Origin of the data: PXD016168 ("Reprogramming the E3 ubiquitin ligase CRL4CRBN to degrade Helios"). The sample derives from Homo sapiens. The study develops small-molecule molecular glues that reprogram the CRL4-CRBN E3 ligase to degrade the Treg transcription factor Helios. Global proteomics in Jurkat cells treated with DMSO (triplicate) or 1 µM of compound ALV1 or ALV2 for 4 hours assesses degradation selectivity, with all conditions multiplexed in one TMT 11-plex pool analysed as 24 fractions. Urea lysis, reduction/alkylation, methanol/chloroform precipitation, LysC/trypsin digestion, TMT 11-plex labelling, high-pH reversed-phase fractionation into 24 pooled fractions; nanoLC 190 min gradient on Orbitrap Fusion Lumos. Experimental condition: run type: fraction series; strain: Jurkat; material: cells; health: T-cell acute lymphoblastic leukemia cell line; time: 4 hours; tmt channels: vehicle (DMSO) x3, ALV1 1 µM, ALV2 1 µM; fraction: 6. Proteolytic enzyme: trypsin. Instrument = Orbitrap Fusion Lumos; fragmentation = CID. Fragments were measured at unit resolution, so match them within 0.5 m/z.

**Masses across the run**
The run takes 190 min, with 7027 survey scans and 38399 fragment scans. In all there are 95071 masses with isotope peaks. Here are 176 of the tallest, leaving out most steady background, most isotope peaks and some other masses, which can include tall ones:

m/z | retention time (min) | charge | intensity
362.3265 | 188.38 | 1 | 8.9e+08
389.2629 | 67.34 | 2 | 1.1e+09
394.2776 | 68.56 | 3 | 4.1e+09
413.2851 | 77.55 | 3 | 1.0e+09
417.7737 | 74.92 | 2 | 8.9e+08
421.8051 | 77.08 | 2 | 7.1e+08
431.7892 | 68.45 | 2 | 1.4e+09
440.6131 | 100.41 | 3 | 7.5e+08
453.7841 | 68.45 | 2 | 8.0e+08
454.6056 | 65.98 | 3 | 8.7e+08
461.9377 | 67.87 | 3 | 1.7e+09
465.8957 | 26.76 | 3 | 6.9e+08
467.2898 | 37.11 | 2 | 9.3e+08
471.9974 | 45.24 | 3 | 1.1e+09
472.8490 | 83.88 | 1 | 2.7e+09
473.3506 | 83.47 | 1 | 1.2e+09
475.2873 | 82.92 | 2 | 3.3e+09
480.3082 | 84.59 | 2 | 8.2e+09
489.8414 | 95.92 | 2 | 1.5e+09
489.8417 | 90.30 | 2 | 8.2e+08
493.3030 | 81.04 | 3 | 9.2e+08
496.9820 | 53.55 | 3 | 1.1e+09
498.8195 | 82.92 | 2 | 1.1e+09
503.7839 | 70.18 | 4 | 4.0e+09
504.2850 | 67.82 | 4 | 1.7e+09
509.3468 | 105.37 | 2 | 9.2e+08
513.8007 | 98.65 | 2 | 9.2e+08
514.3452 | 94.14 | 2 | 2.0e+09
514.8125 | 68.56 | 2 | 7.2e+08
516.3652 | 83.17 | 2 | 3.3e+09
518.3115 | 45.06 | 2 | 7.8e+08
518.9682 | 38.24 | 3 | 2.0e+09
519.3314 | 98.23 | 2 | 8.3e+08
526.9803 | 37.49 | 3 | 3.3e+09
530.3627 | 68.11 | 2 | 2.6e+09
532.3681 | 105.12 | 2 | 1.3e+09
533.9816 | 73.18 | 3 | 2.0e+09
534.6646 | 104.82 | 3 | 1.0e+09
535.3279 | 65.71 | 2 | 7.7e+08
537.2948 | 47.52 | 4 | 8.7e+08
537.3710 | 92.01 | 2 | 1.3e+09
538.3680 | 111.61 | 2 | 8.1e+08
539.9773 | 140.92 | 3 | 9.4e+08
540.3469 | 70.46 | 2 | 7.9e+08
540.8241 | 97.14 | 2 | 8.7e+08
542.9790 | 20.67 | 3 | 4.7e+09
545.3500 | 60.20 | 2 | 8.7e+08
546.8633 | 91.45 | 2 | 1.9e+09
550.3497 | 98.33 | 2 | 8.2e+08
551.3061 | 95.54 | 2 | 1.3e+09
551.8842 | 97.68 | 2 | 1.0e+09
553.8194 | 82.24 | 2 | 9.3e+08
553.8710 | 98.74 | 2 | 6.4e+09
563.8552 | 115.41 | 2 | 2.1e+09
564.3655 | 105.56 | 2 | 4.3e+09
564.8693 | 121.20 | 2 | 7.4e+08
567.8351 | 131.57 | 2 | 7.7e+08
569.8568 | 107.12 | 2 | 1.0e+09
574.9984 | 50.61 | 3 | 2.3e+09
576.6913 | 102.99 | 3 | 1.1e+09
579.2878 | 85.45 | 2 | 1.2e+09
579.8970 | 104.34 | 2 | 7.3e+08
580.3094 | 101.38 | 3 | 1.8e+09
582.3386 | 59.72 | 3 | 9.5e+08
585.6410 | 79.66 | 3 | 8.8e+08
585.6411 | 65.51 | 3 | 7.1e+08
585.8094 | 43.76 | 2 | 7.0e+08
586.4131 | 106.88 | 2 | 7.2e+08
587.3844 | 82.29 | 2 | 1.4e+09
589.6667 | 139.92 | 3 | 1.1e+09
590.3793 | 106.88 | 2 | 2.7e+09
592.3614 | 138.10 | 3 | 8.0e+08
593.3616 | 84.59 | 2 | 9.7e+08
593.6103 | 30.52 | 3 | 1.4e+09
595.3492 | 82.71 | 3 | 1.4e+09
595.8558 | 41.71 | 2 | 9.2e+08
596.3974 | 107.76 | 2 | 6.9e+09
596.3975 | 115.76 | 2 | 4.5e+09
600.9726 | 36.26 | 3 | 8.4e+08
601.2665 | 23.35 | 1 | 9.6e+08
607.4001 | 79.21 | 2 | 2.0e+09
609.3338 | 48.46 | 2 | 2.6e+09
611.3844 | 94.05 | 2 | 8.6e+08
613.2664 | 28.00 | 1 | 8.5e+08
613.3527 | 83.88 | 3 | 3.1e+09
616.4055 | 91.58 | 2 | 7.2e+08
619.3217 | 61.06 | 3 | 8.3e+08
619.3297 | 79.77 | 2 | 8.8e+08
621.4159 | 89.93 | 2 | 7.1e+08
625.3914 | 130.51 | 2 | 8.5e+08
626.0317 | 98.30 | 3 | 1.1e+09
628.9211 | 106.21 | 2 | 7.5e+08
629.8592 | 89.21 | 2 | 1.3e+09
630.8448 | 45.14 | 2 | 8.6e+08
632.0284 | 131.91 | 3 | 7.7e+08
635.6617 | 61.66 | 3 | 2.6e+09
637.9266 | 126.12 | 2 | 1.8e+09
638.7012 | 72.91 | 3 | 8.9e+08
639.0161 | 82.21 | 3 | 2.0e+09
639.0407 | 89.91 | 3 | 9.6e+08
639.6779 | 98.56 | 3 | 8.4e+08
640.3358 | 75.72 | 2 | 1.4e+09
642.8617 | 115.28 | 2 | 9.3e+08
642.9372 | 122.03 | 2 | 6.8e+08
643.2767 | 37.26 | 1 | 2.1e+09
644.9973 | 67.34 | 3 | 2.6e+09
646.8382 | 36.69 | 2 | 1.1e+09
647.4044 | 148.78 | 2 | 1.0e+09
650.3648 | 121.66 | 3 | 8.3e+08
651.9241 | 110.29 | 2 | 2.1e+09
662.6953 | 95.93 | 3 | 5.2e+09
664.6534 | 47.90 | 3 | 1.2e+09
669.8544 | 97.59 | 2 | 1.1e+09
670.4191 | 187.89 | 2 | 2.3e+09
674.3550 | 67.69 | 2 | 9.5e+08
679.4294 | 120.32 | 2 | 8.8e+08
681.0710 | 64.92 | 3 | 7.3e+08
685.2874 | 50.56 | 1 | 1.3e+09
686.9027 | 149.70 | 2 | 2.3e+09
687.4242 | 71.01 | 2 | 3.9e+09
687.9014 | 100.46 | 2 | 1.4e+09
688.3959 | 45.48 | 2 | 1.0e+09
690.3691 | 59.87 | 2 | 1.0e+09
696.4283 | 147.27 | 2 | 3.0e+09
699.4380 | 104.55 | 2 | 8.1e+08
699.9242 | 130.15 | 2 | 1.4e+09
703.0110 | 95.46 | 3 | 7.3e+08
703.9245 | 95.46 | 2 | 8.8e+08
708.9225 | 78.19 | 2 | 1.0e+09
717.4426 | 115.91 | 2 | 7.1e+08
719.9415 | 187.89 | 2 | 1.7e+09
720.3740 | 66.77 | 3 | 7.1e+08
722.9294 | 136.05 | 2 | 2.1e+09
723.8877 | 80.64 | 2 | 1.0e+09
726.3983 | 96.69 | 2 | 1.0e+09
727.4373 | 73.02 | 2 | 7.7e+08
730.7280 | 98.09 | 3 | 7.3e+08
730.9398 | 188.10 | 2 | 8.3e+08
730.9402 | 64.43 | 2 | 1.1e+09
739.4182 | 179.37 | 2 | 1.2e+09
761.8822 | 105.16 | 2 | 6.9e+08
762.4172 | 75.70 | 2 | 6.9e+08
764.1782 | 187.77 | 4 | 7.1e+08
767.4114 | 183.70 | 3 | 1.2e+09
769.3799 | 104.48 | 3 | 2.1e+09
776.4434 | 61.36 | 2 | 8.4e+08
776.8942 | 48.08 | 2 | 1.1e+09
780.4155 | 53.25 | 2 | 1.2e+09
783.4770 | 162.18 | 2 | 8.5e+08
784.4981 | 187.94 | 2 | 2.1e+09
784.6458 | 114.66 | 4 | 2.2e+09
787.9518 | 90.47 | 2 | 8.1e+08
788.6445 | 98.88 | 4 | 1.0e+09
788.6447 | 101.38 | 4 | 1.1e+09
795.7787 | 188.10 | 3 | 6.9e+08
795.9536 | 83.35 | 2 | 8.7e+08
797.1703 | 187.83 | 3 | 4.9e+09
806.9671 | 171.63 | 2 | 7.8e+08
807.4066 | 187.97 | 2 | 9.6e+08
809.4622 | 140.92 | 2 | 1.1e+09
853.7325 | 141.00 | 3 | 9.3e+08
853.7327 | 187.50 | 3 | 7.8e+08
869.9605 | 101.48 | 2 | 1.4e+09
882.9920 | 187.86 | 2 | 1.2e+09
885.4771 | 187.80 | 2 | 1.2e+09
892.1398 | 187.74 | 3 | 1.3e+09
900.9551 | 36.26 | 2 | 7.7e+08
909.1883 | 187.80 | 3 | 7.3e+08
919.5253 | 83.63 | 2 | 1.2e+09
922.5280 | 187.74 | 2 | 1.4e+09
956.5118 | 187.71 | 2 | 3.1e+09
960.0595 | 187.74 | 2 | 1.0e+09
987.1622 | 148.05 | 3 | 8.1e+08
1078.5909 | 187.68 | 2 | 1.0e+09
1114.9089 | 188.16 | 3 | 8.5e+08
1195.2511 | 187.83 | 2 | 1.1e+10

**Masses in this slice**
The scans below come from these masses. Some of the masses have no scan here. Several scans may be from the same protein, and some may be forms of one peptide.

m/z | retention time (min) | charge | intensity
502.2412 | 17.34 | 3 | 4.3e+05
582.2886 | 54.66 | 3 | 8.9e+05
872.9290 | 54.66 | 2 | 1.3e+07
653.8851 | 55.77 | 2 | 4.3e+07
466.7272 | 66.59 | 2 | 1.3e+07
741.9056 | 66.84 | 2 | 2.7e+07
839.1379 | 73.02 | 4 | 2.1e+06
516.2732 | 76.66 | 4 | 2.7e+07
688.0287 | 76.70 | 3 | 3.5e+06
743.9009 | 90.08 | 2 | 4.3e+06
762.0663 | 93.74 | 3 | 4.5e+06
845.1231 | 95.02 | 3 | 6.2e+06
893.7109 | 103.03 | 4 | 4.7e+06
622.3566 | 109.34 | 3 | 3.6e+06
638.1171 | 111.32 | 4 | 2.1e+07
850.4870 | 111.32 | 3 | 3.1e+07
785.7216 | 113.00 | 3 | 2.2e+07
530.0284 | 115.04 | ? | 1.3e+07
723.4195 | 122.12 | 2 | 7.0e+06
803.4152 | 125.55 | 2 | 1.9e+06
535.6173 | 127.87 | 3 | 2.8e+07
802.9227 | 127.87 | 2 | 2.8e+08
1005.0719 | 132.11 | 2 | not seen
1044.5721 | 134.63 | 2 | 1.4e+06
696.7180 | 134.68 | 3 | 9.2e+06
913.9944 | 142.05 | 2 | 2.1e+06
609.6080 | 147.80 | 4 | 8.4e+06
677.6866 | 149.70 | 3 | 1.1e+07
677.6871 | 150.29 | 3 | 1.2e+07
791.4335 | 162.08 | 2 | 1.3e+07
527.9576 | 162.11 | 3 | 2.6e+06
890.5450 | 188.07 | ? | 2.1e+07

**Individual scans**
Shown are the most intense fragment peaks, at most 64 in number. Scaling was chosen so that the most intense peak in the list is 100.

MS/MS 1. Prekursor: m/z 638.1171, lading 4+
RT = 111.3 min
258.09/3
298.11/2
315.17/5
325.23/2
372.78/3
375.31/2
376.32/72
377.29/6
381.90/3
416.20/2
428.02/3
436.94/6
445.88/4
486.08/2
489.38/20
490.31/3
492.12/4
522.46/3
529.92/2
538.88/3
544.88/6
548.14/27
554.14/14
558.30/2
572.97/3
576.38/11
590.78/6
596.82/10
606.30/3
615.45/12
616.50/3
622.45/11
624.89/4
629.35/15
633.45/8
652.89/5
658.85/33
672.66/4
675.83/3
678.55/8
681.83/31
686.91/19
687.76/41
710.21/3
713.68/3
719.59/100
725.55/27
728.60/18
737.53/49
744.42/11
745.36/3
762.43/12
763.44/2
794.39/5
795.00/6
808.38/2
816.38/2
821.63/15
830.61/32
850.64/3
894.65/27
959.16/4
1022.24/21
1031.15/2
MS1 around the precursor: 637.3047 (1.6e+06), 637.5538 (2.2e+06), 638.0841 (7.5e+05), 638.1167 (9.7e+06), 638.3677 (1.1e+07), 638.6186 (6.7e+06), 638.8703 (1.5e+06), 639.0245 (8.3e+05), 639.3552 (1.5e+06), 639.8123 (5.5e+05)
Fragment assignments: 376.32 = y1; 489.38 = y2; 576.38 = y3; 633.45 = y4; 762.43 = y5; 445.88 = y6²⁺; 538.88 = y7²⁺; 522.46 = b5²⁺; 572.97 = b6²⁺; 622.45 = b7²⁺; 686.91 = b8²⁺; 737.53 = b9²⁺; 830.61 = b10²⁺; 894.65 = b11²⁺; 959.16 = b12²⁺; 1031.15 = b14²⁺; 615.45 = y4-H2O; 744.42 = y5-H2O; 728.60 = b9-H2O²⁺; 821.63 = b10-H2O²⁺; 1022.24 = b14-H2O²⁺; 377.29 = y1 M+1; 490.31 = y2 M+1; 745.36 = y5-H2O M+1; 763.44 = y5 M+1
Peptide candidates:
- (tmt)-K(tmt)EEVVTVETWQEGSLK(tmt) (0.99)

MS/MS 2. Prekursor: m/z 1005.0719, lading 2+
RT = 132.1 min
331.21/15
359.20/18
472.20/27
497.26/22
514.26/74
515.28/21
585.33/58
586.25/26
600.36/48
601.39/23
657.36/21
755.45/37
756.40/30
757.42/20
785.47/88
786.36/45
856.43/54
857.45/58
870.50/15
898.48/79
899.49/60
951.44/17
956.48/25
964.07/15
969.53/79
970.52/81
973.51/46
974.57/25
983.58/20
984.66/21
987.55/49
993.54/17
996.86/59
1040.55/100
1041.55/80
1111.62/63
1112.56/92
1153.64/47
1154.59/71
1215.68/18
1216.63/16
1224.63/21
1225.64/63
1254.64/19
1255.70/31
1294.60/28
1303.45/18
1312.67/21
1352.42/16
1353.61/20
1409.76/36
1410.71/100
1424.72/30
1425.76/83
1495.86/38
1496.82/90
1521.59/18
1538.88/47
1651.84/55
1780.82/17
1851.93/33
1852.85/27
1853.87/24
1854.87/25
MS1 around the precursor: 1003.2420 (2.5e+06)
Fragment assignments: 514.26 = y5; 585.33 = y6; 755.45 = y8; 856.43 = y9; 1111.62 = y12; 1224.63 = y13; 1409.76 = y15; 359.20 = b1; 472.20 = b2; 600.36 = b3; 657.36 = b4; 785.47 = b5; 898.48 = b6; 1153.64 = b9; 1254.64 = b10; 1424.72 = b12; 1495.86 = b13; 497.26 = y5-NH3; 331.21 = a1; 870.50 = a6; 951.44 = b7-H2O or y10-H2O; 969.53 = y10 or b7; 1040.55 = y11 or b8; 996.86 = parent-NH3²⁺; 515.28 = y5 M+1; 586.25 = y6 M+1; 601.39 = b3 M+1; 786.36 = b5 M+1
Peptide candidates:
- (tmt)-ELQGQIAAITGIAPGGQR (0.99)

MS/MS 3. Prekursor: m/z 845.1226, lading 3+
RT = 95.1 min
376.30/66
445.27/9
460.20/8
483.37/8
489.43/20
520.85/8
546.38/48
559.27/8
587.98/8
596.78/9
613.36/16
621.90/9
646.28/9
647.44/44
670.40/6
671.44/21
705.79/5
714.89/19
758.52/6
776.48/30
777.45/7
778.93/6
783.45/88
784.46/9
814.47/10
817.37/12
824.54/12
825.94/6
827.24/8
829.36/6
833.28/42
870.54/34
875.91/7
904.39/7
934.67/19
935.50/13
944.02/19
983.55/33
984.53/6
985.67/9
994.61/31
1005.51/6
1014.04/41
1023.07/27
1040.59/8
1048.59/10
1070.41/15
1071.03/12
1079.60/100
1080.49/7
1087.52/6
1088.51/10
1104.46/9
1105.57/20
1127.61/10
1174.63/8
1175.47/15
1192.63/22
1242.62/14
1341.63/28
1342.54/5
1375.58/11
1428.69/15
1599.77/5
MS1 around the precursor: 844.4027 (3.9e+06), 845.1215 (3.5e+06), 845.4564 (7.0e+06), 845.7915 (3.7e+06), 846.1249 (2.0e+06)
Fragment assignments: 376.30 = y1; 489.43 = y2; 546.38 = y3; 647.44 = y4; 776.48 = y5; 934.67 = y7; 1048.59 = y8; 1105.57 = y9; 1192.63 = y10; 596.78 = y10²⁺; 646.28 = y11²⁺; 875.91 = y16²⁺; 445.27 = b2; 613.36 = b4; 670.40 = b5; 783.45 = b6; 983.55 = b8; 1040.59 = b9; 520.85 = b9²⁺; 1127.61 = b10; 1242.62 = b11; 621.90 = b11²⁺; 1341.63 = b12; 671.44 = b12²⁺; 1428.69 = b13; 714.89 = b13²⁺; 1599.77 = b15; 944.02 = b18²⁺; 994.61 = b19²⁺; 1023.07 = b20²⁺; 1079.60 = b21²⁺; 758.52 = y5-H2O; 1087.52 = y9-H2O; 1174.63 = y10-H2O; 705.79 = b13-H2O²⁺; 985.67 = b19-H2O²⁺; 1014.04 = b20-H2O²⁺; 870.54 = b7 or b17-H2O²⁺; 1071.03 = b21-H2O²⁺ or b21-NH3²⁺; 1088.51 = y21²⁺ or y9-NH3; 777.45 = y5 M+1; 784.46 = b6 M+1; 935.50 = y7 M+1; 984.53 = b8 M+1; 1342.54 = b12 M+1
Peptide candidates:
- (tmt)-QSPAGISLGSDVSGNSAETGLK(tmt) (0.99)

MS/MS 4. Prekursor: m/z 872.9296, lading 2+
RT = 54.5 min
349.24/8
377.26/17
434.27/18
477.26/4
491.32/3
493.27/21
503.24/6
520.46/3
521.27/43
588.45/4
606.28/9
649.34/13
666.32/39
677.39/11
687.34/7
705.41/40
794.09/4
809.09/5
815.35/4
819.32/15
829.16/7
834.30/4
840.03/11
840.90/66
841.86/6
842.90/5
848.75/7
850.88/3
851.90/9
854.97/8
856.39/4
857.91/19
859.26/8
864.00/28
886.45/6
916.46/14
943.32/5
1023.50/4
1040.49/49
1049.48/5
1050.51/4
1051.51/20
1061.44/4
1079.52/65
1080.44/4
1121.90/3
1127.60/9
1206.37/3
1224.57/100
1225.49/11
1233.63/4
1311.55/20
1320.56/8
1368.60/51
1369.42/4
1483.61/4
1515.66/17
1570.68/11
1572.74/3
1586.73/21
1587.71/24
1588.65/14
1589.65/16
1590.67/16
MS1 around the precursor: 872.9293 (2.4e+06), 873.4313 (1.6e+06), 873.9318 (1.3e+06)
Fragment assignments: 666.32 = y6; 886.45 = y8; 943.32 = y9; 1040.49 = y10; 1127.60 = y11; 1224.57 = y12; 1311.55 = y13; 1368.60 = y14; 377.26 = b1; 434.27 = b2; 521.27 = b3; 705.41 = b5; 916.46 = b8; 1079.52 = b9; 1233.63 = b11; 1320.56 = b12; 1483.61 = b13; 1570.68 = b14; 649.34 = y6-NH3; 1023.50 = y10-NH3; 503.24 = b3-H2O; 687.34 = b5-H2O; 1061.44 = b9-H2O; 349.24 = a1; 493.27 = a3; 677.39 = a5; 1051.51 = a9; 864.00 = parent-H2O²⁺; 1080.44 = b9 M+1; 1225.49 = y12 M+1; 1369.42 = y14 M+1
Peptide candidates:
- (tmt)-FGSPSPGGYPGSYSR (0.99)

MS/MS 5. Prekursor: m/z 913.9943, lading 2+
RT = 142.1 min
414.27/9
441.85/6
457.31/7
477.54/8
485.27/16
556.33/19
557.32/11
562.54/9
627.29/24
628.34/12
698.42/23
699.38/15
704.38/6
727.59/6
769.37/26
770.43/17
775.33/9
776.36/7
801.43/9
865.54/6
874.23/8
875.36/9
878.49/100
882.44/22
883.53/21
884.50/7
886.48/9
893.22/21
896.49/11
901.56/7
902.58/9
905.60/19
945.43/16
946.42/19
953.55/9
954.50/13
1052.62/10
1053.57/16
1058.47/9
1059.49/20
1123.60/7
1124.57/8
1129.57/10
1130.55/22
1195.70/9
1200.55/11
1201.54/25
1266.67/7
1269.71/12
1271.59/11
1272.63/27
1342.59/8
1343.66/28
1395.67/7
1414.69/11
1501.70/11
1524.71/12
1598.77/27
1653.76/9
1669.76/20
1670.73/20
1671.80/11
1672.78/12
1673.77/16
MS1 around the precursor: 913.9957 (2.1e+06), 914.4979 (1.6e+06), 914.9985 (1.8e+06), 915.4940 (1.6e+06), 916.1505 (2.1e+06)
Fragment assignments: 704.38 = y6; 775.33 = y7; 945.43 = y9; 1058.47 = y10; 1129.57 = y11; 1200.55 = y12; 1271.59 = y13; 1342.59 = y14; 414.27 = b2; 485.27 = b3; 556.33 = b4; 627.29 = b5; 698.42 = b6; 769.37 = b7; 882.44 = b8; 953.55 = b9; 1052.62 = b10; 1123.60 = b11; 1395.67 = y15-H2O; 865.54 = b8-NH3; 457.31 = a3; 628.34 = b5 M+1
Peptide candidates:
- (tmt)-PSAAAAAIAVAAAEEER (0.99)

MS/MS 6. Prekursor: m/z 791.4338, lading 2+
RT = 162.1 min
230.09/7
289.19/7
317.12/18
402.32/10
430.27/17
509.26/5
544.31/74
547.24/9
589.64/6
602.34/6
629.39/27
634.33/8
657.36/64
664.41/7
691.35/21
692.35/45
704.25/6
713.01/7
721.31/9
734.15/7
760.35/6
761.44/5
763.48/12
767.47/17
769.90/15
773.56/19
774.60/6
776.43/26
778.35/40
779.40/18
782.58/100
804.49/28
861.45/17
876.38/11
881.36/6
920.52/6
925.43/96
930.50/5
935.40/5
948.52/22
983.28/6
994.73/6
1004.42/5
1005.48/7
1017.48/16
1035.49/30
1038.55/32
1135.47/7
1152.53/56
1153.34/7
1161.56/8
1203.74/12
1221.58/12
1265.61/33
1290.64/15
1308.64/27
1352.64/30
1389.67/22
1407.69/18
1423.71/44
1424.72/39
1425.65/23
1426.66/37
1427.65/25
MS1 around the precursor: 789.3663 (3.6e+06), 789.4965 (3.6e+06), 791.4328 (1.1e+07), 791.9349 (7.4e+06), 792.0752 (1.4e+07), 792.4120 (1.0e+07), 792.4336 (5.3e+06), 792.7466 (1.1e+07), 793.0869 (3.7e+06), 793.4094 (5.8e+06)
Fragment assignments: 547.24 = y4; 634.33 = y5; 721.31 = y6; 778.35 = y7; 925.43 = y8; 1038.55 = y9; 1152.53 = y10; 1265.61 = y11; 317.12 = b1; 430.27 = b2; 544.31 = b3; 657.36 = b4; 804.49 = b5; 861.45 = b6; 948.52 = b7; 1035.49 = b8; 1221.58 = b9; 1308.64 = b10; 1407.69 = b11; 704.25 = y6-NH3; 760.35 = y7-H2O; 1135.47 = y10-NH3; 930.50 = b7-H2O; 1017.48 = b8-H2O; 1203.74 = b9-H2O; 1290.64 = b10-H2O; 1389.67 = b11-H2O; 289.19 = a1; 402.32 = a2; 629.39 = a4; 776.43 = a5; 920.52 = a7; 782.58 = parent-H2O²⁺; 779.40 = y7 M+1; 1153.34 = y10 M+1
Peptide candidates:
- (tmt)-SLNIFGSSWSVR (0.99)

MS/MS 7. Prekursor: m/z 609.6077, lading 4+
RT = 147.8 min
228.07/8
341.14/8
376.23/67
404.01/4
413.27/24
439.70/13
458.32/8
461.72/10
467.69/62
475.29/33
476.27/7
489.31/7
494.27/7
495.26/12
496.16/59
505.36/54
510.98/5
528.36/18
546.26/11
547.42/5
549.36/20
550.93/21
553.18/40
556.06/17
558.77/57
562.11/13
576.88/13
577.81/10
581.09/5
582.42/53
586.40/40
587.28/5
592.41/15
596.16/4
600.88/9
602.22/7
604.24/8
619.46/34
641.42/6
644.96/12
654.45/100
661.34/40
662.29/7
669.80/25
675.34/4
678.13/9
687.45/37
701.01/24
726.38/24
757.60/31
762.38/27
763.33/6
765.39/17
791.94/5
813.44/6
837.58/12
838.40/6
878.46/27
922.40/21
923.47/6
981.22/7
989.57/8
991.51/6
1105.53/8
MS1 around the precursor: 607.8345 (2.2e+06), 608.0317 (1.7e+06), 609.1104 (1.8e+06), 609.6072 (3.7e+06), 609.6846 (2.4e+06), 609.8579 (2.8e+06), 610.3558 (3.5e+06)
Fragment assignments: 376.23 = y1; 475.29 = y2; 604.24 = y3; 661.34 = y4; 762.38 = y5; 922.40 = y6; 494.27 = b4²⁺; 550.93 = b5²⁺; 619.46 = b6²⁺; 701.01 = b7²⁺; 467.69 = b7³⁺; 757.60 = b8²⁺; 505.36 = b8³⁺; 837.58 = b9²⁺; 558.77 = b9³⁺; 592.41 = b10³⁺; 981.22 = b12²⁺; 654.45 = b12³⁺; 687.45 = b13³⁺; 458.32 = y2-NH3; 476.27 = y2 M+1; 662.29 = y4 M+1; 763.33 = y5 M+1; 923.47 = y6 M+1
Peptide candidates:
- (tmt)-K(tmt)LTWLHYLC(cam)TGEVK(tmt) (0.99)

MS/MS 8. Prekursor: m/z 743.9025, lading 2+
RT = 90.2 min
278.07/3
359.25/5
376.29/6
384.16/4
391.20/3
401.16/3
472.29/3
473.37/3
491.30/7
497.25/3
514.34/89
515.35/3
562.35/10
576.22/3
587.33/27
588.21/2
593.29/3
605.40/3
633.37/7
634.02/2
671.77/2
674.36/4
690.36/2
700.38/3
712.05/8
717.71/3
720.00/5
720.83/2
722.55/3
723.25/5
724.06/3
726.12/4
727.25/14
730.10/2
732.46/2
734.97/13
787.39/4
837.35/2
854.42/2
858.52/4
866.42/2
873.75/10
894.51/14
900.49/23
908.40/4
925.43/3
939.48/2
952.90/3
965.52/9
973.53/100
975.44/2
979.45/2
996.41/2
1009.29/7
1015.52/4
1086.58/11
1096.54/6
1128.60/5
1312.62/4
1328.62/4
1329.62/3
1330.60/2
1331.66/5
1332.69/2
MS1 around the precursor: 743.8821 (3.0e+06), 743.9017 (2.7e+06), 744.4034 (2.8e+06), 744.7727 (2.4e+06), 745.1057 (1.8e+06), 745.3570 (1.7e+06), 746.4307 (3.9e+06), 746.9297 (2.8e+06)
Fragment assignments: 401.16 = y3; 514.34 = y4; 700.38 = y6; 900.49 = y8; 1015.52 = y9; 1128.60 = y10; 359.25 = b1; 472.29 = b2; 587.33 = b3; 674.36 = b4; 787.39 = b5; 858.52 = b6; 973.53 = b7; 1086.58 = b8; 1312.62 = b10; 384.16 = y3-NH3; 497.25 = y4-NH3; 734.97 = parent-H2O²⁺; 515.35 = y4 M+1; 588.21 = b3 M+1
Peptide candidates:
- (tmt)-ELDSLADLPER (0.99)

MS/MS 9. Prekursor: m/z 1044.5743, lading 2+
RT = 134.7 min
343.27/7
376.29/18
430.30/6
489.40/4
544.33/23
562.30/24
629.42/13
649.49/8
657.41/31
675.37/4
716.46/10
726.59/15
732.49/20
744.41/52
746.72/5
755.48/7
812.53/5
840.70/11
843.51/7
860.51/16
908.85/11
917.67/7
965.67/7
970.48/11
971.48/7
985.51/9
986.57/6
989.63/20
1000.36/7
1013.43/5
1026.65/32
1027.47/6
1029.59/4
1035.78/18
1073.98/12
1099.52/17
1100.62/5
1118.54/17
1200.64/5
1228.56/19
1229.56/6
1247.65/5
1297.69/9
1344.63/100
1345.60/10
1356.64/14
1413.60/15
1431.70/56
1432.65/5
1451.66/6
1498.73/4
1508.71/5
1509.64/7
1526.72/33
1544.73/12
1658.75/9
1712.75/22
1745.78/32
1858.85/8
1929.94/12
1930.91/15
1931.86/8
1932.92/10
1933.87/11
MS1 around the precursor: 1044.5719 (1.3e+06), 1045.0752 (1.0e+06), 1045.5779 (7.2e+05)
Fragment assignments: 376.29 = y1; 562.30 = y2; 675.37 = y3; 732.49 = y4; 860.51 = y5; 989.63 = y6; 1118.54 = y7; 1247.65 = y8; 1344.63 = y9; 1431.70 = y10; 1544.73 = y11; 1658.75 = y12; 1745.78 = y13; 343.27 = b1; 430.30 = b2; 657.41 = b4; 744.41 = b5; 970.48 = b7; 1099.52 = b8; 1228.56 = b9; 1356.64 = b10; 1413.60 = b11; 1526.72 = b12; 1712.75 = b13; 843.51 = y5-NH3; 1508.71 = b12-H2O; 1509.64 = b12-NH3; 629.42 = a4; 1200.64 = a9; 1498.73 = a12; 544.33 = b3 or y2-H2O; 716.46 = y10²⁺ or a5; 1035.78 = parent-H2O²⁺; 1345.60 = y9 M+1; 1432.65 = y10 M+1
Peptide candidates:
- (tmt)-ISNLSPEEEQGLWK(tmt) (0.99)

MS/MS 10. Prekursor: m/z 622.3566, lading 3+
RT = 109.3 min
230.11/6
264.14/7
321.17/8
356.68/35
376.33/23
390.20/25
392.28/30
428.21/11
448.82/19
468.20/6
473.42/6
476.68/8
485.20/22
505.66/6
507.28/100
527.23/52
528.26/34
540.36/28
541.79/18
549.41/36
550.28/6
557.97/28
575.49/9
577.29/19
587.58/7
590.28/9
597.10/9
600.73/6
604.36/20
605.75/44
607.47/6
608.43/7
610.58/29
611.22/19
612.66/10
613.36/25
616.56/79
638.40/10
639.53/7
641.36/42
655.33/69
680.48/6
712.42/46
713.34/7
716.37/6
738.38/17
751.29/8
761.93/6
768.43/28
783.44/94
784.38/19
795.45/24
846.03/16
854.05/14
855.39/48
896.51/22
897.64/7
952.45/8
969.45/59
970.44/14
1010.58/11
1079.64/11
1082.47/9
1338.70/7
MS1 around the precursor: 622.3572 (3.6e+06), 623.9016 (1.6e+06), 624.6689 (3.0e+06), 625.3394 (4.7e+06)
Fragment assignments: 390.20 = y3; 527.23 = y4; 264.14 = y4²⁺; 655.33 = y5; 768.43 = y6; 855.39 = y7; 428.21 = y7²⁺; 969.45 = y8; 485.20 = y8²⁺; 1082.47 = y9; 541.79 = y9²⁺; 577.29 = y10²⁺; 612.66 = y11²⁺; 761.93 = y15²⁺; 641.36 = b5; 321.17 = b5²⁺; 712.42 = b6; 356.68 = b6²⁺; 783.44 = b7; 392.28 = b7²⁺; 896.51 = b8; 448.82 = b8²⁺; 1010.58 = b9; 505.66 = b9²⁺; 549.41 = b10²⁺; 605.75 = b11²⁺; 1338.70 = b12; 738.38 = b13²⁺; 795.45 = b14²⁺; 846.03 = b15²⁺; 751.29 = y6-NH3; 952.45 = y8-NH3; 1079.64 = b10-H2O; 540.36 = b10-H2O²⁺; 597.10 = b11-H2O²⁺; 616.56 = parent-H2O³⁺; 713.34 = b6 M+1; 784.38 = b7 M+1; 897.64 = b8 M+1; 970.44 = y8 M+1
Peptide candidates:
- (tmt)-LGGAIAAINSIQHNTR (0.99)

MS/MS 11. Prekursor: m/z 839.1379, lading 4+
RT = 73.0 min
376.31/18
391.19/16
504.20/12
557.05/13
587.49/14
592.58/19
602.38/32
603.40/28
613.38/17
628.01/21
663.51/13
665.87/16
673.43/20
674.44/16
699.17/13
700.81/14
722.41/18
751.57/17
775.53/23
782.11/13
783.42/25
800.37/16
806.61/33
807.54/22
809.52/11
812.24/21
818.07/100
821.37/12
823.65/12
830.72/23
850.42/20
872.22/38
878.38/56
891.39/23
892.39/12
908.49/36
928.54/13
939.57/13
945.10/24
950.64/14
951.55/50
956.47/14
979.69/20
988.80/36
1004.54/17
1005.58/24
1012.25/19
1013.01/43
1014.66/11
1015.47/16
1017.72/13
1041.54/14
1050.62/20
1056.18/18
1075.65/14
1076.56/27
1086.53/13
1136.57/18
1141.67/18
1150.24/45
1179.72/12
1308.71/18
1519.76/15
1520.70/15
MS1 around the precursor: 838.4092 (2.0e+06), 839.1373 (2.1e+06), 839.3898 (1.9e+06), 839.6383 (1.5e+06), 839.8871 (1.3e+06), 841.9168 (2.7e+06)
Fragment assignments: 391.19 = y3; 504.20 = y4; 722.41 = y6; 665.87 = y11²⁺; 979.69 = y17²⁺; 1050.62 = y19²⁺; 700.81 = y19³⁺; 1150.24 = y22²⁺; 613.38 = b4; 956.47 = b8; 1013.01 = b20²⁺; 1056.18 = b21²⁺; 1179.72 = b23²⁺; 1308.71 = b13-NH3
Peptide candidates:
- (tmt)-AAIQGNGDVGAAAATAHNGFSC(cam)SNC(cam)SMLSER (0.90)

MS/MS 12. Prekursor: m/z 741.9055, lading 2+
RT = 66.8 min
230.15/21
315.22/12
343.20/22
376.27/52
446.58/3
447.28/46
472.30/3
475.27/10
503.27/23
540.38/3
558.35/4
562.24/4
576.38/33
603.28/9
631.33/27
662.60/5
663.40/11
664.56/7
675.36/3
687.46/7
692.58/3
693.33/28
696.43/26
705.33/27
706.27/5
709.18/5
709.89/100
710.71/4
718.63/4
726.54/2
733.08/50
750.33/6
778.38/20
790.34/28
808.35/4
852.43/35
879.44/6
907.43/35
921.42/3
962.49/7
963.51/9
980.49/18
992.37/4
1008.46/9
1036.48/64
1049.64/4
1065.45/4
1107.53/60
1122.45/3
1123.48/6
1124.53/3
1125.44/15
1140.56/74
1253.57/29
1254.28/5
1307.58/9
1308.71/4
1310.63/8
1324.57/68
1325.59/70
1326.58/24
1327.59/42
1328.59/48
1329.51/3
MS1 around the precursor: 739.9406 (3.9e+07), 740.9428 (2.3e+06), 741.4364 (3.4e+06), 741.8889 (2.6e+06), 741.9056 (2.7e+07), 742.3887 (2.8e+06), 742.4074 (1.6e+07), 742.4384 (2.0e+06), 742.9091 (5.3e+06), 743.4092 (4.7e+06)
Fragment assignments: 376.27 = y1; 447.28 = y2; 576.38 = y3; 705.33 = y4; 852.43 = y5; 980.49 = y6; 1140.56 = y7; 343.20 = b1; 503.27 = b2; 631.33 = b3; 778.38 = b4; 907.43 = b5; 1036.48 = b6; 1107.53 = b7; 558.35 = y3-H2O; 687.46 = y4-H2O; 962.49 = y6-H2O; 963.51 = y6-NH3; 1122.45 = y7-H2O; 1123.48 = y7-NH3; 315.22 = a1; 475.27 = a2; 603.28 = a3; 750.33 = a4; 879.44 = a5; 1008.46 = a6; 733.08 = parent-H2O²⁺; 706.27 = y4 M+1; 1124.53 = y7-NH3 M+1
Peptide candidates:
- (tmt)-LC(cam)QFEEAK(tmt) (0.99)

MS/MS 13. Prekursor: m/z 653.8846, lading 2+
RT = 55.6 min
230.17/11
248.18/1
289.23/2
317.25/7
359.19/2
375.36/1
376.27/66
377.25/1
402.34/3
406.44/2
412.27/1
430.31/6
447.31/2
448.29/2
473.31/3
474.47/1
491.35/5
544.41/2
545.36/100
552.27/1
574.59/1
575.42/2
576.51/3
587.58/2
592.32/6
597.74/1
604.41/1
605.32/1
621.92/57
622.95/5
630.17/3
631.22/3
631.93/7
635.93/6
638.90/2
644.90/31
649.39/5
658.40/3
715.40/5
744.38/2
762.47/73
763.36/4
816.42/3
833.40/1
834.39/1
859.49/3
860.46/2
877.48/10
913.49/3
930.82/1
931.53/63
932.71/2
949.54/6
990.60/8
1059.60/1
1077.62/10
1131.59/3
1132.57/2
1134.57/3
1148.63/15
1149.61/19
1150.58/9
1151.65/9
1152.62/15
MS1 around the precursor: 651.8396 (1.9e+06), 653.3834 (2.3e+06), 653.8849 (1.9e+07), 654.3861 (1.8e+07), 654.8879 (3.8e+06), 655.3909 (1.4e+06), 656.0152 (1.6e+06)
Fragment assignments: 376.27 = y1; 491.35 = y2; 592.32 = y3; 649.39 = y4; 762.47 = y5; 877.48 = y6; 990.60 = y7; 317.25 = b1; 430.31 = b2; 545.36 = b3; 658.40 = b4; 715.40 = b5; 816.42 = b6; 931.53 = b7; 473.31 = y2-H2O; 744.38 = y5-H2O; 859.49 = y6-H2O; 913.49 = b7-H2O; 402.34 = a2; 644.90 = parent-H2O²⁺; 377.25 = y1 M+1; 474.47 = y2-H2O M+1; 763.36 = y5 M+1; 932.71 = b7 M+1
Peptide candidates:
- (tmt)-SLDLGTDK(tmt) (0.99)

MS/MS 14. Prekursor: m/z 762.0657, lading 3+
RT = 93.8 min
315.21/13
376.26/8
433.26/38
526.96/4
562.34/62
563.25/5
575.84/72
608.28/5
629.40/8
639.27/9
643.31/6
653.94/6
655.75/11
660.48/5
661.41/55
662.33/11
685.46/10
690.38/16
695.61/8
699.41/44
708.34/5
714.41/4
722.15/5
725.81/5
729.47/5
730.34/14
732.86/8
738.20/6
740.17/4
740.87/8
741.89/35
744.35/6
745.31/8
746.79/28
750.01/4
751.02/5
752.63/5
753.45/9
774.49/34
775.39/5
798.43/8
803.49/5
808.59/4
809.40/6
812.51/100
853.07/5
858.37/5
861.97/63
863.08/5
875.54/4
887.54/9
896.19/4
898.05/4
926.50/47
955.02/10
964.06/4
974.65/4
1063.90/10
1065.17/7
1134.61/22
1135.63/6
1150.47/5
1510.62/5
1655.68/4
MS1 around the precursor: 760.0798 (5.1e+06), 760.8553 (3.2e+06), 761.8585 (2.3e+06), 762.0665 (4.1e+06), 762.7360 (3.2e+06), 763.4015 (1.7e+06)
Fragment assignments: 376.26 = y1; 433.26 = y2; 562.34 = y3; 661.41 = y4; 774.49 = y5; 887.54 = y6; 974.65 = y7; 1134.61 = y8; 1655.68 = y12; 629.40 = b3; 315.21 = b3²⁺; 875.54 = b5; 1150.47 = b7; 575.84 = b7²⁺; 655.75 = b8²⁺; 699.41 = b9²⁺; 1510.62 = b10; 812.51 = b11²⁺; 861.97 = b12²⁺; 926.50 = b13²⁺; 955.02 = b14²⁺; 643.31 = y4-H2O; 858.37 = b5-NH3; 690.38 = b9-H2O²⁺; 746.79 = b10-H2O²⁺; 803.49 = b11-H2O²⁺; 853.07 = b12-H2O²⁺; 563.25 = y3 M+1; 662.33 = y4 M+1; 775.39 = y5 M+1; 1135.63 = y8 M+1
Peptide candidates:
- (tmt)-RQDVFC(cam)DC(cam)SILVEGK(tmt) (0.99)

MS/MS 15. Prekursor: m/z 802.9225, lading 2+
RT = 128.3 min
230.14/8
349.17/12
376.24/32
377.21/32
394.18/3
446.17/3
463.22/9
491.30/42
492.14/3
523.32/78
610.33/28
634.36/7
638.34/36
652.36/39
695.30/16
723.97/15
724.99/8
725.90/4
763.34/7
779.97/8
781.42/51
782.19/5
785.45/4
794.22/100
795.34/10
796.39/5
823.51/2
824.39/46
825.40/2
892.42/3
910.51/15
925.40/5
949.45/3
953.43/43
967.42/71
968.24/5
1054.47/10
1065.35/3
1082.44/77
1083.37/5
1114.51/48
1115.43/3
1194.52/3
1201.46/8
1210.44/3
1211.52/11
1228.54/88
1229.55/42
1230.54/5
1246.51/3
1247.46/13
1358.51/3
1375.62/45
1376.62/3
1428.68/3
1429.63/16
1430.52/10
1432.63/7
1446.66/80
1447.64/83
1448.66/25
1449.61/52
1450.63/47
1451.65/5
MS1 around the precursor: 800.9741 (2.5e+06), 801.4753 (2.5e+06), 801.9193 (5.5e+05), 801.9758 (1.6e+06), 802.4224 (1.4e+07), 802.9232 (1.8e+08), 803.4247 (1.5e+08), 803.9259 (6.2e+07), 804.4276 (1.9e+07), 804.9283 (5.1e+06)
Fragment assignments: 376.24 = y1; 523.32 = y2; 652.36 = y3; 781.42 = y4; 910.51 = y5; 967.42 = y6; 1114.51 = y7; 1228.54 = y8; 377.21 = b1; 491.30 = b2; 638.34 = b3; 695.30 = b4; 824.39 = b5; 953.43 = b6; 1082.44 = b7; 634.36 = y3-H2O; 763.34 = y4-H2O; 892.42 = y5-H2O; 949.45 = y6-H2O; 1065.35 = b7-NH3; 349.17 = a1; 463.22 = a2; 610.33 = a3; 925.40 = a6; 1054.47 = a7; 1201.46 = a8; 1211.52 = b8-H2O or y8-NH3; 794.22 = parent-H2O²⁺; 492.14 = b2 M+1; 825.40 = b5 M+1; 968.24 = y6 M+1; 1083.37 = b7 M+1; 1115.43 = y7 M+1
Peptide candidates:
- (tmt)-FNFGEEEFK(tmt) (0.99)

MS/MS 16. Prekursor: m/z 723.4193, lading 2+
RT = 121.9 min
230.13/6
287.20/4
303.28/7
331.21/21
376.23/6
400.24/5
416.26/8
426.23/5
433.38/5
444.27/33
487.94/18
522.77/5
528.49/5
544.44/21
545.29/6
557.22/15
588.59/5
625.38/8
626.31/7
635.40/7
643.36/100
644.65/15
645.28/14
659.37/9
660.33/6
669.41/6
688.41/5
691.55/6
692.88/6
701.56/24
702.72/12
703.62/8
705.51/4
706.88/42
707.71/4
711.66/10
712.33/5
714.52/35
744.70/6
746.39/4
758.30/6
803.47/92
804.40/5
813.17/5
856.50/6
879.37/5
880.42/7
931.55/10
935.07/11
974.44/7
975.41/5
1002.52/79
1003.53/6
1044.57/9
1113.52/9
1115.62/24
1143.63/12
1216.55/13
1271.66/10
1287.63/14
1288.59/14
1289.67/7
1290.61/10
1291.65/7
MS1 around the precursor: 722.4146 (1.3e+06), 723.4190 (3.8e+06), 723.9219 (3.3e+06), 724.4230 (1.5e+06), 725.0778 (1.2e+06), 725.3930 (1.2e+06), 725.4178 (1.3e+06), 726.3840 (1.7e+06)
Fragment assignments: 643.36 = y5; 1002.52 = y8; 1115.62 = y9; 331.21 = b1; 444.27 = b2; 688.41 = b4; 803.47 = b5; 931.55 = b6; 1044.57 = b7; 1143.63 = b8; 1271.66 = b9; 625.38 = y5-H2O; 426.23 = b2-H2O; 416.26 = a2; 714.52 = parent-H2O²⁺; 804.40 = b5 M+1; 1003.53 = y8 M+1
Peptide candidates:
- (tmt)-TLPFDQLVQR (0.99)

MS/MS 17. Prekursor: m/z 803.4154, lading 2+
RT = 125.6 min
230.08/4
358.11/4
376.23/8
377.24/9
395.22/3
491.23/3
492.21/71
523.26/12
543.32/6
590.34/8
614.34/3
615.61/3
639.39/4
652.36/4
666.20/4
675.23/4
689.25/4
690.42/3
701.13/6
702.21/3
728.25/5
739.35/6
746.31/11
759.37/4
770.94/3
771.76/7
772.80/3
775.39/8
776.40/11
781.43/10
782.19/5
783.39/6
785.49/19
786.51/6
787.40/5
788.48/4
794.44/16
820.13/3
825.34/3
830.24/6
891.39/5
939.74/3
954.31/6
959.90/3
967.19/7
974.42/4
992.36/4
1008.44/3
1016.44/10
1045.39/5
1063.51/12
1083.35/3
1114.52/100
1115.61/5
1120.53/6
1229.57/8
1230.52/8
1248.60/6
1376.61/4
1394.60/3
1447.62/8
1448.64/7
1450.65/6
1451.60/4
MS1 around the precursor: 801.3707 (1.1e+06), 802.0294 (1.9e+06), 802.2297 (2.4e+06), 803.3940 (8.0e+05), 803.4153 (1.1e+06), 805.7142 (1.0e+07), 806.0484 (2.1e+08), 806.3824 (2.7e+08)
Relative to scan 15, the neutral mass is about 0.99 Da heavier. Shared peaks include scan 15's b1, y1, y2, y3, y4 and y7.
Fragment assignments: 376.23 = y1; 523.26 = y2; 652.36 = y3; 781.43 = y4; 1114.52 = y7; 1229.57 = y8; 377.24 = b1; 492.21 = b2; 639.39 = b3; 825.34 = b5; 954.31 = b6; 1083.35 = b7; 1230.52 = b8; 794.44 = parent-H2O²⁺; 1115.61 = y7 M+1
Peptide candidates:
- (tmt)-FN(deam)FGEEEFK(tmt) (0.99)

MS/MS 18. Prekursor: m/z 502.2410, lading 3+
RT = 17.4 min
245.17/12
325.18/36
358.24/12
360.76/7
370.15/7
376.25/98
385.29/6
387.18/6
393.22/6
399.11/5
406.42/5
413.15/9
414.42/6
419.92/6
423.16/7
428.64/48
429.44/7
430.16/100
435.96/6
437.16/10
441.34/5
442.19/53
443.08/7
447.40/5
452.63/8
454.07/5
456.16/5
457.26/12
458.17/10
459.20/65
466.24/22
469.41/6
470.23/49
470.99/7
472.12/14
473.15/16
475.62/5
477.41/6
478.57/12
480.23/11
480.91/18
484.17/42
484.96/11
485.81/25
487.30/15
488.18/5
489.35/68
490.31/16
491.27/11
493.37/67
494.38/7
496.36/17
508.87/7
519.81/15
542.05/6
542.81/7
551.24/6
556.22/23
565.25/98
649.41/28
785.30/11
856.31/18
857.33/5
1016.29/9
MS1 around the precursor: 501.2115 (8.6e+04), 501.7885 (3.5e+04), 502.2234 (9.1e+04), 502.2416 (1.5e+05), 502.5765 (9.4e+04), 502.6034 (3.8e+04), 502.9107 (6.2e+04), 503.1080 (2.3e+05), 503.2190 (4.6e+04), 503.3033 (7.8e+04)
Fragment assignments: 376.25 = y1; 489.35 = y2; 245.17 = y2²⁺; 649.41 = y3; 325.18 = y3²⁺; 360.76 = y4²⁺; 542.05 = y7²⁺; 423.16 = b4; 785.30 = b7; 393.22 = b7²⁺; 856.31 = b8; 428.64 = b8²⁺; 1016.29 = b9; 508.87 = b9²⁺; 565.25 = b10²⁺; 358.24 = y1-H2O; 556.22 = b10-H2O²⁺; 496.36 = parent-H2O³⁺; 490.31 = y2 M+1; 857.33 = b8 M+1
Peptide candidates:
- HEGVSC(cam)DAC(cam)LK(tmt) (0.98)

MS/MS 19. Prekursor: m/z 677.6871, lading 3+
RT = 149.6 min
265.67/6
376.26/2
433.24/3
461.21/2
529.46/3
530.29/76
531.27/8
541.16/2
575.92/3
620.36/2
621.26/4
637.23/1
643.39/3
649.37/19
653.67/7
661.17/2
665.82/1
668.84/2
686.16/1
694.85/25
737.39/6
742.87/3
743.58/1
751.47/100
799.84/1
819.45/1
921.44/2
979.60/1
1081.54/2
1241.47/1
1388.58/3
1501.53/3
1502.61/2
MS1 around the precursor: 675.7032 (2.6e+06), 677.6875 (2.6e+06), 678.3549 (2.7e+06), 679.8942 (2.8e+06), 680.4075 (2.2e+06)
Fragment assignments: 376.26 = y1; 433.24 = y2; 530.29 = y3; 265.67 = y3²⁺; 643.39 = y4; 921.44 = b6; 1081.54 = b7; 1241.47 = b8; 621.26 = b8²⁺; 1388.58 = b9; 694.85 = b9²⁺; 1501.53 = b10; 751.47 = b10²⁺; 531.27 = y3 M+1; 1502.61 = b10 M+1
Peptide candidates:
- (tmt)-YVDSNLC(cam)C(cam)FIPGK(tmt) (0.99)

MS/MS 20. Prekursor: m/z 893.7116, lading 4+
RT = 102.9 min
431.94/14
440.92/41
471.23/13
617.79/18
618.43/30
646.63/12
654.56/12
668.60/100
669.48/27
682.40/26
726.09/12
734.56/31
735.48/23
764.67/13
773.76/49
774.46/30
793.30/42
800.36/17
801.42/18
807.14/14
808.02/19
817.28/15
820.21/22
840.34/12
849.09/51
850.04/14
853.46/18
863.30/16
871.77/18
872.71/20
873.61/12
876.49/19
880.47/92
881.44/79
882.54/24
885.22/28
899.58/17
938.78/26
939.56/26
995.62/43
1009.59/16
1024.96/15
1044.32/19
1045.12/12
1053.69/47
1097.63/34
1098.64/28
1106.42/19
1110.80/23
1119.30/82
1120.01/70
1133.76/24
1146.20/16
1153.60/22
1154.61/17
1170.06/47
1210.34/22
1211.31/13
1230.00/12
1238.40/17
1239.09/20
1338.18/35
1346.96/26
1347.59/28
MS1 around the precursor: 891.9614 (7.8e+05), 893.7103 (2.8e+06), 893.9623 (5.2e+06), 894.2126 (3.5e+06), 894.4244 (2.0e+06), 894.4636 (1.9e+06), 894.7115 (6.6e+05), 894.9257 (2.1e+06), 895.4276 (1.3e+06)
Fragment assignments: 880.47 = y8; 440.92 = y8²⁺; 1009.59 = y9; 1153.60 = y11; 734.56 = y14²⁺; 849.09 = y17²⁺; 1119.30 = y22²⁺; 800.36 = b6; 899.58 = b7; 1097.63 = b9; 617.79 = b10²⁺; 668.60 = b11²⁺; 773.76 = b13²⁺; 817.28 = b14²⁺; 938.78 = b16²⁺; 995.62 = b18²⁺; 1210.34 = b22²⁺; 1239.09 = b23²⁺; 1346.96 = b25²⁺; 1098.64 = b9 M+1; 1154.61 = y11 M+1
Peptide candidates:
- (tmt)-TEIIGGVVVHTPISQN(deam)GGDGQEGSEPGSHTILR (0.85)
- (tmt)-TEIIGGVVVHTPISQ(deam)NGGDGQEGSEPGSHTILR (0.10)
Localization is not certain.

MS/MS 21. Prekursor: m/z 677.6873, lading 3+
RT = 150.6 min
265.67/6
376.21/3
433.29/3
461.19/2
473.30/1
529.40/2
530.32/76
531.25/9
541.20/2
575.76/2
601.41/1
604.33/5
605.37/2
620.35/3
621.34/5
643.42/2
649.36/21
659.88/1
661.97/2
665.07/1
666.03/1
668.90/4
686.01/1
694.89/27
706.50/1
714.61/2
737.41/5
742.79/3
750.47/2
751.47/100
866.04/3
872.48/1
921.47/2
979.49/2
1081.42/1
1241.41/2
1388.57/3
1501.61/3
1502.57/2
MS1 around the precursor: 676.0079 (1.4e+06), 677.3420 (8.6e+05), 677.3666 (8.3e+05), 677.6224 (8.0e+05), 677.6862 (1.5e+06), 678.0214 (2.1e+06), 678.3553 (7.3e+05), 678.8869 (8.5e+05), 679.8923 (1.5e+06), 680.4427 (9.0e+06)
Same precursor as scan 19. Recurring here: scan 19's b9²⁺, b10, b10²⁺, y1, y2, y3, y3²⁺ and y4.
Fragment assignments: 376.21 = y1; 433.29 = y2; 530.32 = y3; 265.67 = y3²⁺; 643.42 = y4; 921.47 = b6; 1081.42 = b7; 621.34 = b8²⁺; 1388.57 = b9; 694.89 = b9²⁺; 1501.61 = b10; 751.47 = b10²⁺; 531.25 = y3 M+1; 1502.57 = b10 M+1
Peptide candidates:
- (tmt)-YVDSNLC(cam)C(cam)FIPGK(tmt) (0.99)

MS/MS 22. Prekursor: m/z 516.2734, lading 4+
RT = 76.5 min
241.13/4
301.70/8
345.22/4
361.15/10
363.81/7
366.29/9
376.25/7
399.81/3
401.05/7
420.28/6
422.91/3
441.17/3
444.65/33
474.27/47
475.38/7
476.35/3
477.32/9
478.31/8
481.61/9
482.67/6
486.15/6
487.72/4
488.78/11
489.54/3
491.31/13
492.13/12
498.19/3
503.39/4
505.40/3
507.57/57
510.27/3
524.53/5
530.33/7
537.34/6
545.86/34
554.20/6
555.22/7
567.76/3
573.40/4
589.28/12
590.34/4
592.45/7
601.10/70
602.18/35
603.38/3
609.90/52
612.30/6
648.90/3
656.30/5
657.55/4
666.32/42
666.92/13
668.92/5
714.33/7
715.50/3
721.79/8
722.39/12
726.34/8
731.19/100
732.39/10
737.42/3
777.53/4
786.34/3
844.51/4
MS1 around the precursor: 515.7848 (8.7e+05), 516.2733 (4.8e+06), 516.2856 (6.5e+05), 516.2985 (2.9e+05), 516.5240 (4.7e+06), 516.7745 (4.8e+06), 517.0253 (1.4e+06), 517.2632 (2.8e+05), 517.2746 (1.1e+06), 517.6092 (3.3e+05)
Fragment assignments: 345.22 = y3; 589.28 = y5; 726.34 = y6; 420.28 = y7²⁺; 488.78 = y8²⁺; 545.86 = y9²⁺; 609.90 = y10²⁺; 666.32 = y11²⁺; 444.65 = y11³⁺; 731.19 = y12²⁺; 361.15 = b1; 301.70 = b3²⁺; 366.29 = b4²⁺; 844.51 = b5; 612.30 = b8²⁺; 668.92 = b9²⁺; 737.42 = b10²⁺; 714.33 = b4-NH3; 474.27 = y4 or b2; 590.34 = y5 M+1; 715.50 = b4-NH3 M+1
Peptide candidates:
- (tmt)-MIQELQNHIHDEGLR (0.99)

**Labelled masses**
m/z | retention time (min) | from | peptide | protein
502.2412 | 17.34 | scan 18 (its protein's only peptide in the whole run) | HEGVSC(cam)DAC(cam)LK(tmt) | KCMF1 (rests on one peptide)
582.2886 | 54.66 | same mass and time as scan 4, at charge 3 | (tmt)-FGSPSPGGYPGSYSR | MPLKIP
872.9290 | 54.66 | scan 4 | (tmt)-FGSPSPGGYPGSYSR | MPLKIP
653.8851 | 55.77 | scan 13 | (tmt)-SLDLGTDK(tmt) | DDX1
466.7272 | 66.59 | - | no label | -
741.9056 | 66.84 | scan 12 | (tmt)-LC(cam)QFEEAK(tmt) | SPAG1
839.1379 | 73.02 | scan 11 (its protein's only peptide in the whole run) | (tmt)-AAIQGNGDVGAAAATAHNGFSC(cam)SNC(cam)SMLSER | SUN1 (rests on one peptide)
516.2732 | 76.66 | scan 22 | (tmt)-MIQELQNHIHDEGLR | CUL2
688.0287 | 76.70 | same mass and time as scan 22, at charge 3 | (tmt)-MIQELQNHIHDEGLR | CUL2
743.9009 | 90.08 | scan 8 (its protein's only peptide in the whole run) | (tmt)-ELDSLADLPER | ANKRD12 (rests on one peptide)
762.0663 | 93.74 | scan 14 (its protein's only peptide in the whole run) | (tmt)-RQDVFC(cam)DC(cam)SILVEGK(tmt) | ZBTB8A (rests on one peptide)
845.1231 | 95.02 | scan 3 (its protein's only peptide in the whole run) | (tmt)-QSPAGISLGSDVSGNSAETGLK(tmt) | AP4E1 (rests on one peptide)
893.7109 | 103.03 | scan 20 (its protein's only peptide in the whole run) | (tmt)-TEIIGGVVVHTPISQN(deam)GGDGQEGSEPGSHTILR (site uncertain) | PLEKHA2 (rests on one peptide)
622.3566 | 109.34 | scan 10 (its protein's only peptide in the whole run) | (tmt)-LGGAIAAINSIQHNTR | GLT8D1 (rests on one peptide)
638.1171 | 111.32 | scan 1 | (tmt)-K(tmt)EEVVTVETWQEGSLK(tmt) | GSTP1
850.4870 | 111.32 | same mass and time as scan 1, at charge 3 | (tmt)-K(tmt)EEVVTVETWQEGSLK(tmt) | GSTP1
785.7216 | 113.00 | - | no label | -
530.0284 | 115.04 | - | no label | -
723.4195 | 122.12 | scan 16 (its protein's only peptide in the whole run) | (tmt)-TLPFDQLVQR | TYW5 (rests on one peptide)
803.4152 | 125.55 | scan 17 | (tmt)-FN(deam)FGEEEFK(tmt) | DDX1
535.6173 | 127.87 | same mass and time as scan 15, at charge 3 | (tmt)-FNFGEEEFK(tmt) | DDX1
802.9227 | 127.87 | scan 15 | (tmt)-FNFGEEEFK(tmt) | DDX1
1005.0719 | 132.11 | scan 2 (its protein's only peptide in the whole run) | (tmt)-ELQGQIAAITGIAPGGQR | YOD1 (rests on one peptide)
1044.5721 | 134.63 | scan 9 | (tmt)-ISNLSPEEEQGLWK(tmt) | FAM76B
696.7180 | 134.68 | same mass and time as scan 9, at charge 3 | (tmt)-ISNLSPEEEQGLWK(tmt) | FAM76B
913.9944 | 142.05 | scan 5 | (tmt)-PSAAAAAIAVAAAEEER | UTP18
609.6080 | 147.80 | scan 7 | (tmt)-K(tmt)LTWLHYLC(cam)TGEVK(tmt) | CUL2
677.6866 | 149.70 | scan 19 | (tmt)-YVDSNLC(cam)C(cam)FIPGK(tmt) | FBXO28
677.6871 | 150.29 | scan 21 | (tmt)-YVDSNLC(cam)C(cam)FIPGK(tmt) | FBXO28
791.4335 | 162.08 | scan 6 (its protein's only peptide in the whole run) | (tmt)-SLNIFGSSWSVR | ATP6V0A1 (rests on one peptide)
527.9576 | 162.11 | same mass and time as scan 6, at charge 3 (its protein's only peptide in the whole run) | (tmt)-SLNIFGSSWSVR | ATP6V0A1 (rests on one peptide)
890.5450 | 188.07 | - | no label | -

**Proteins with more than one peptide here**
- Scans 7 and 22: 2 peptides of Cullin-2 (CUL2, Q13617). These scans cover residues 311-325 and 552-565 of its 745 residues.
- Scans 13, 15 and 17: 2 peptides of ATP-dependent RNA helicase DDX1 (DDX1, Q92499). These scans cover residues 155-162 and 240-248 of its 740 residues.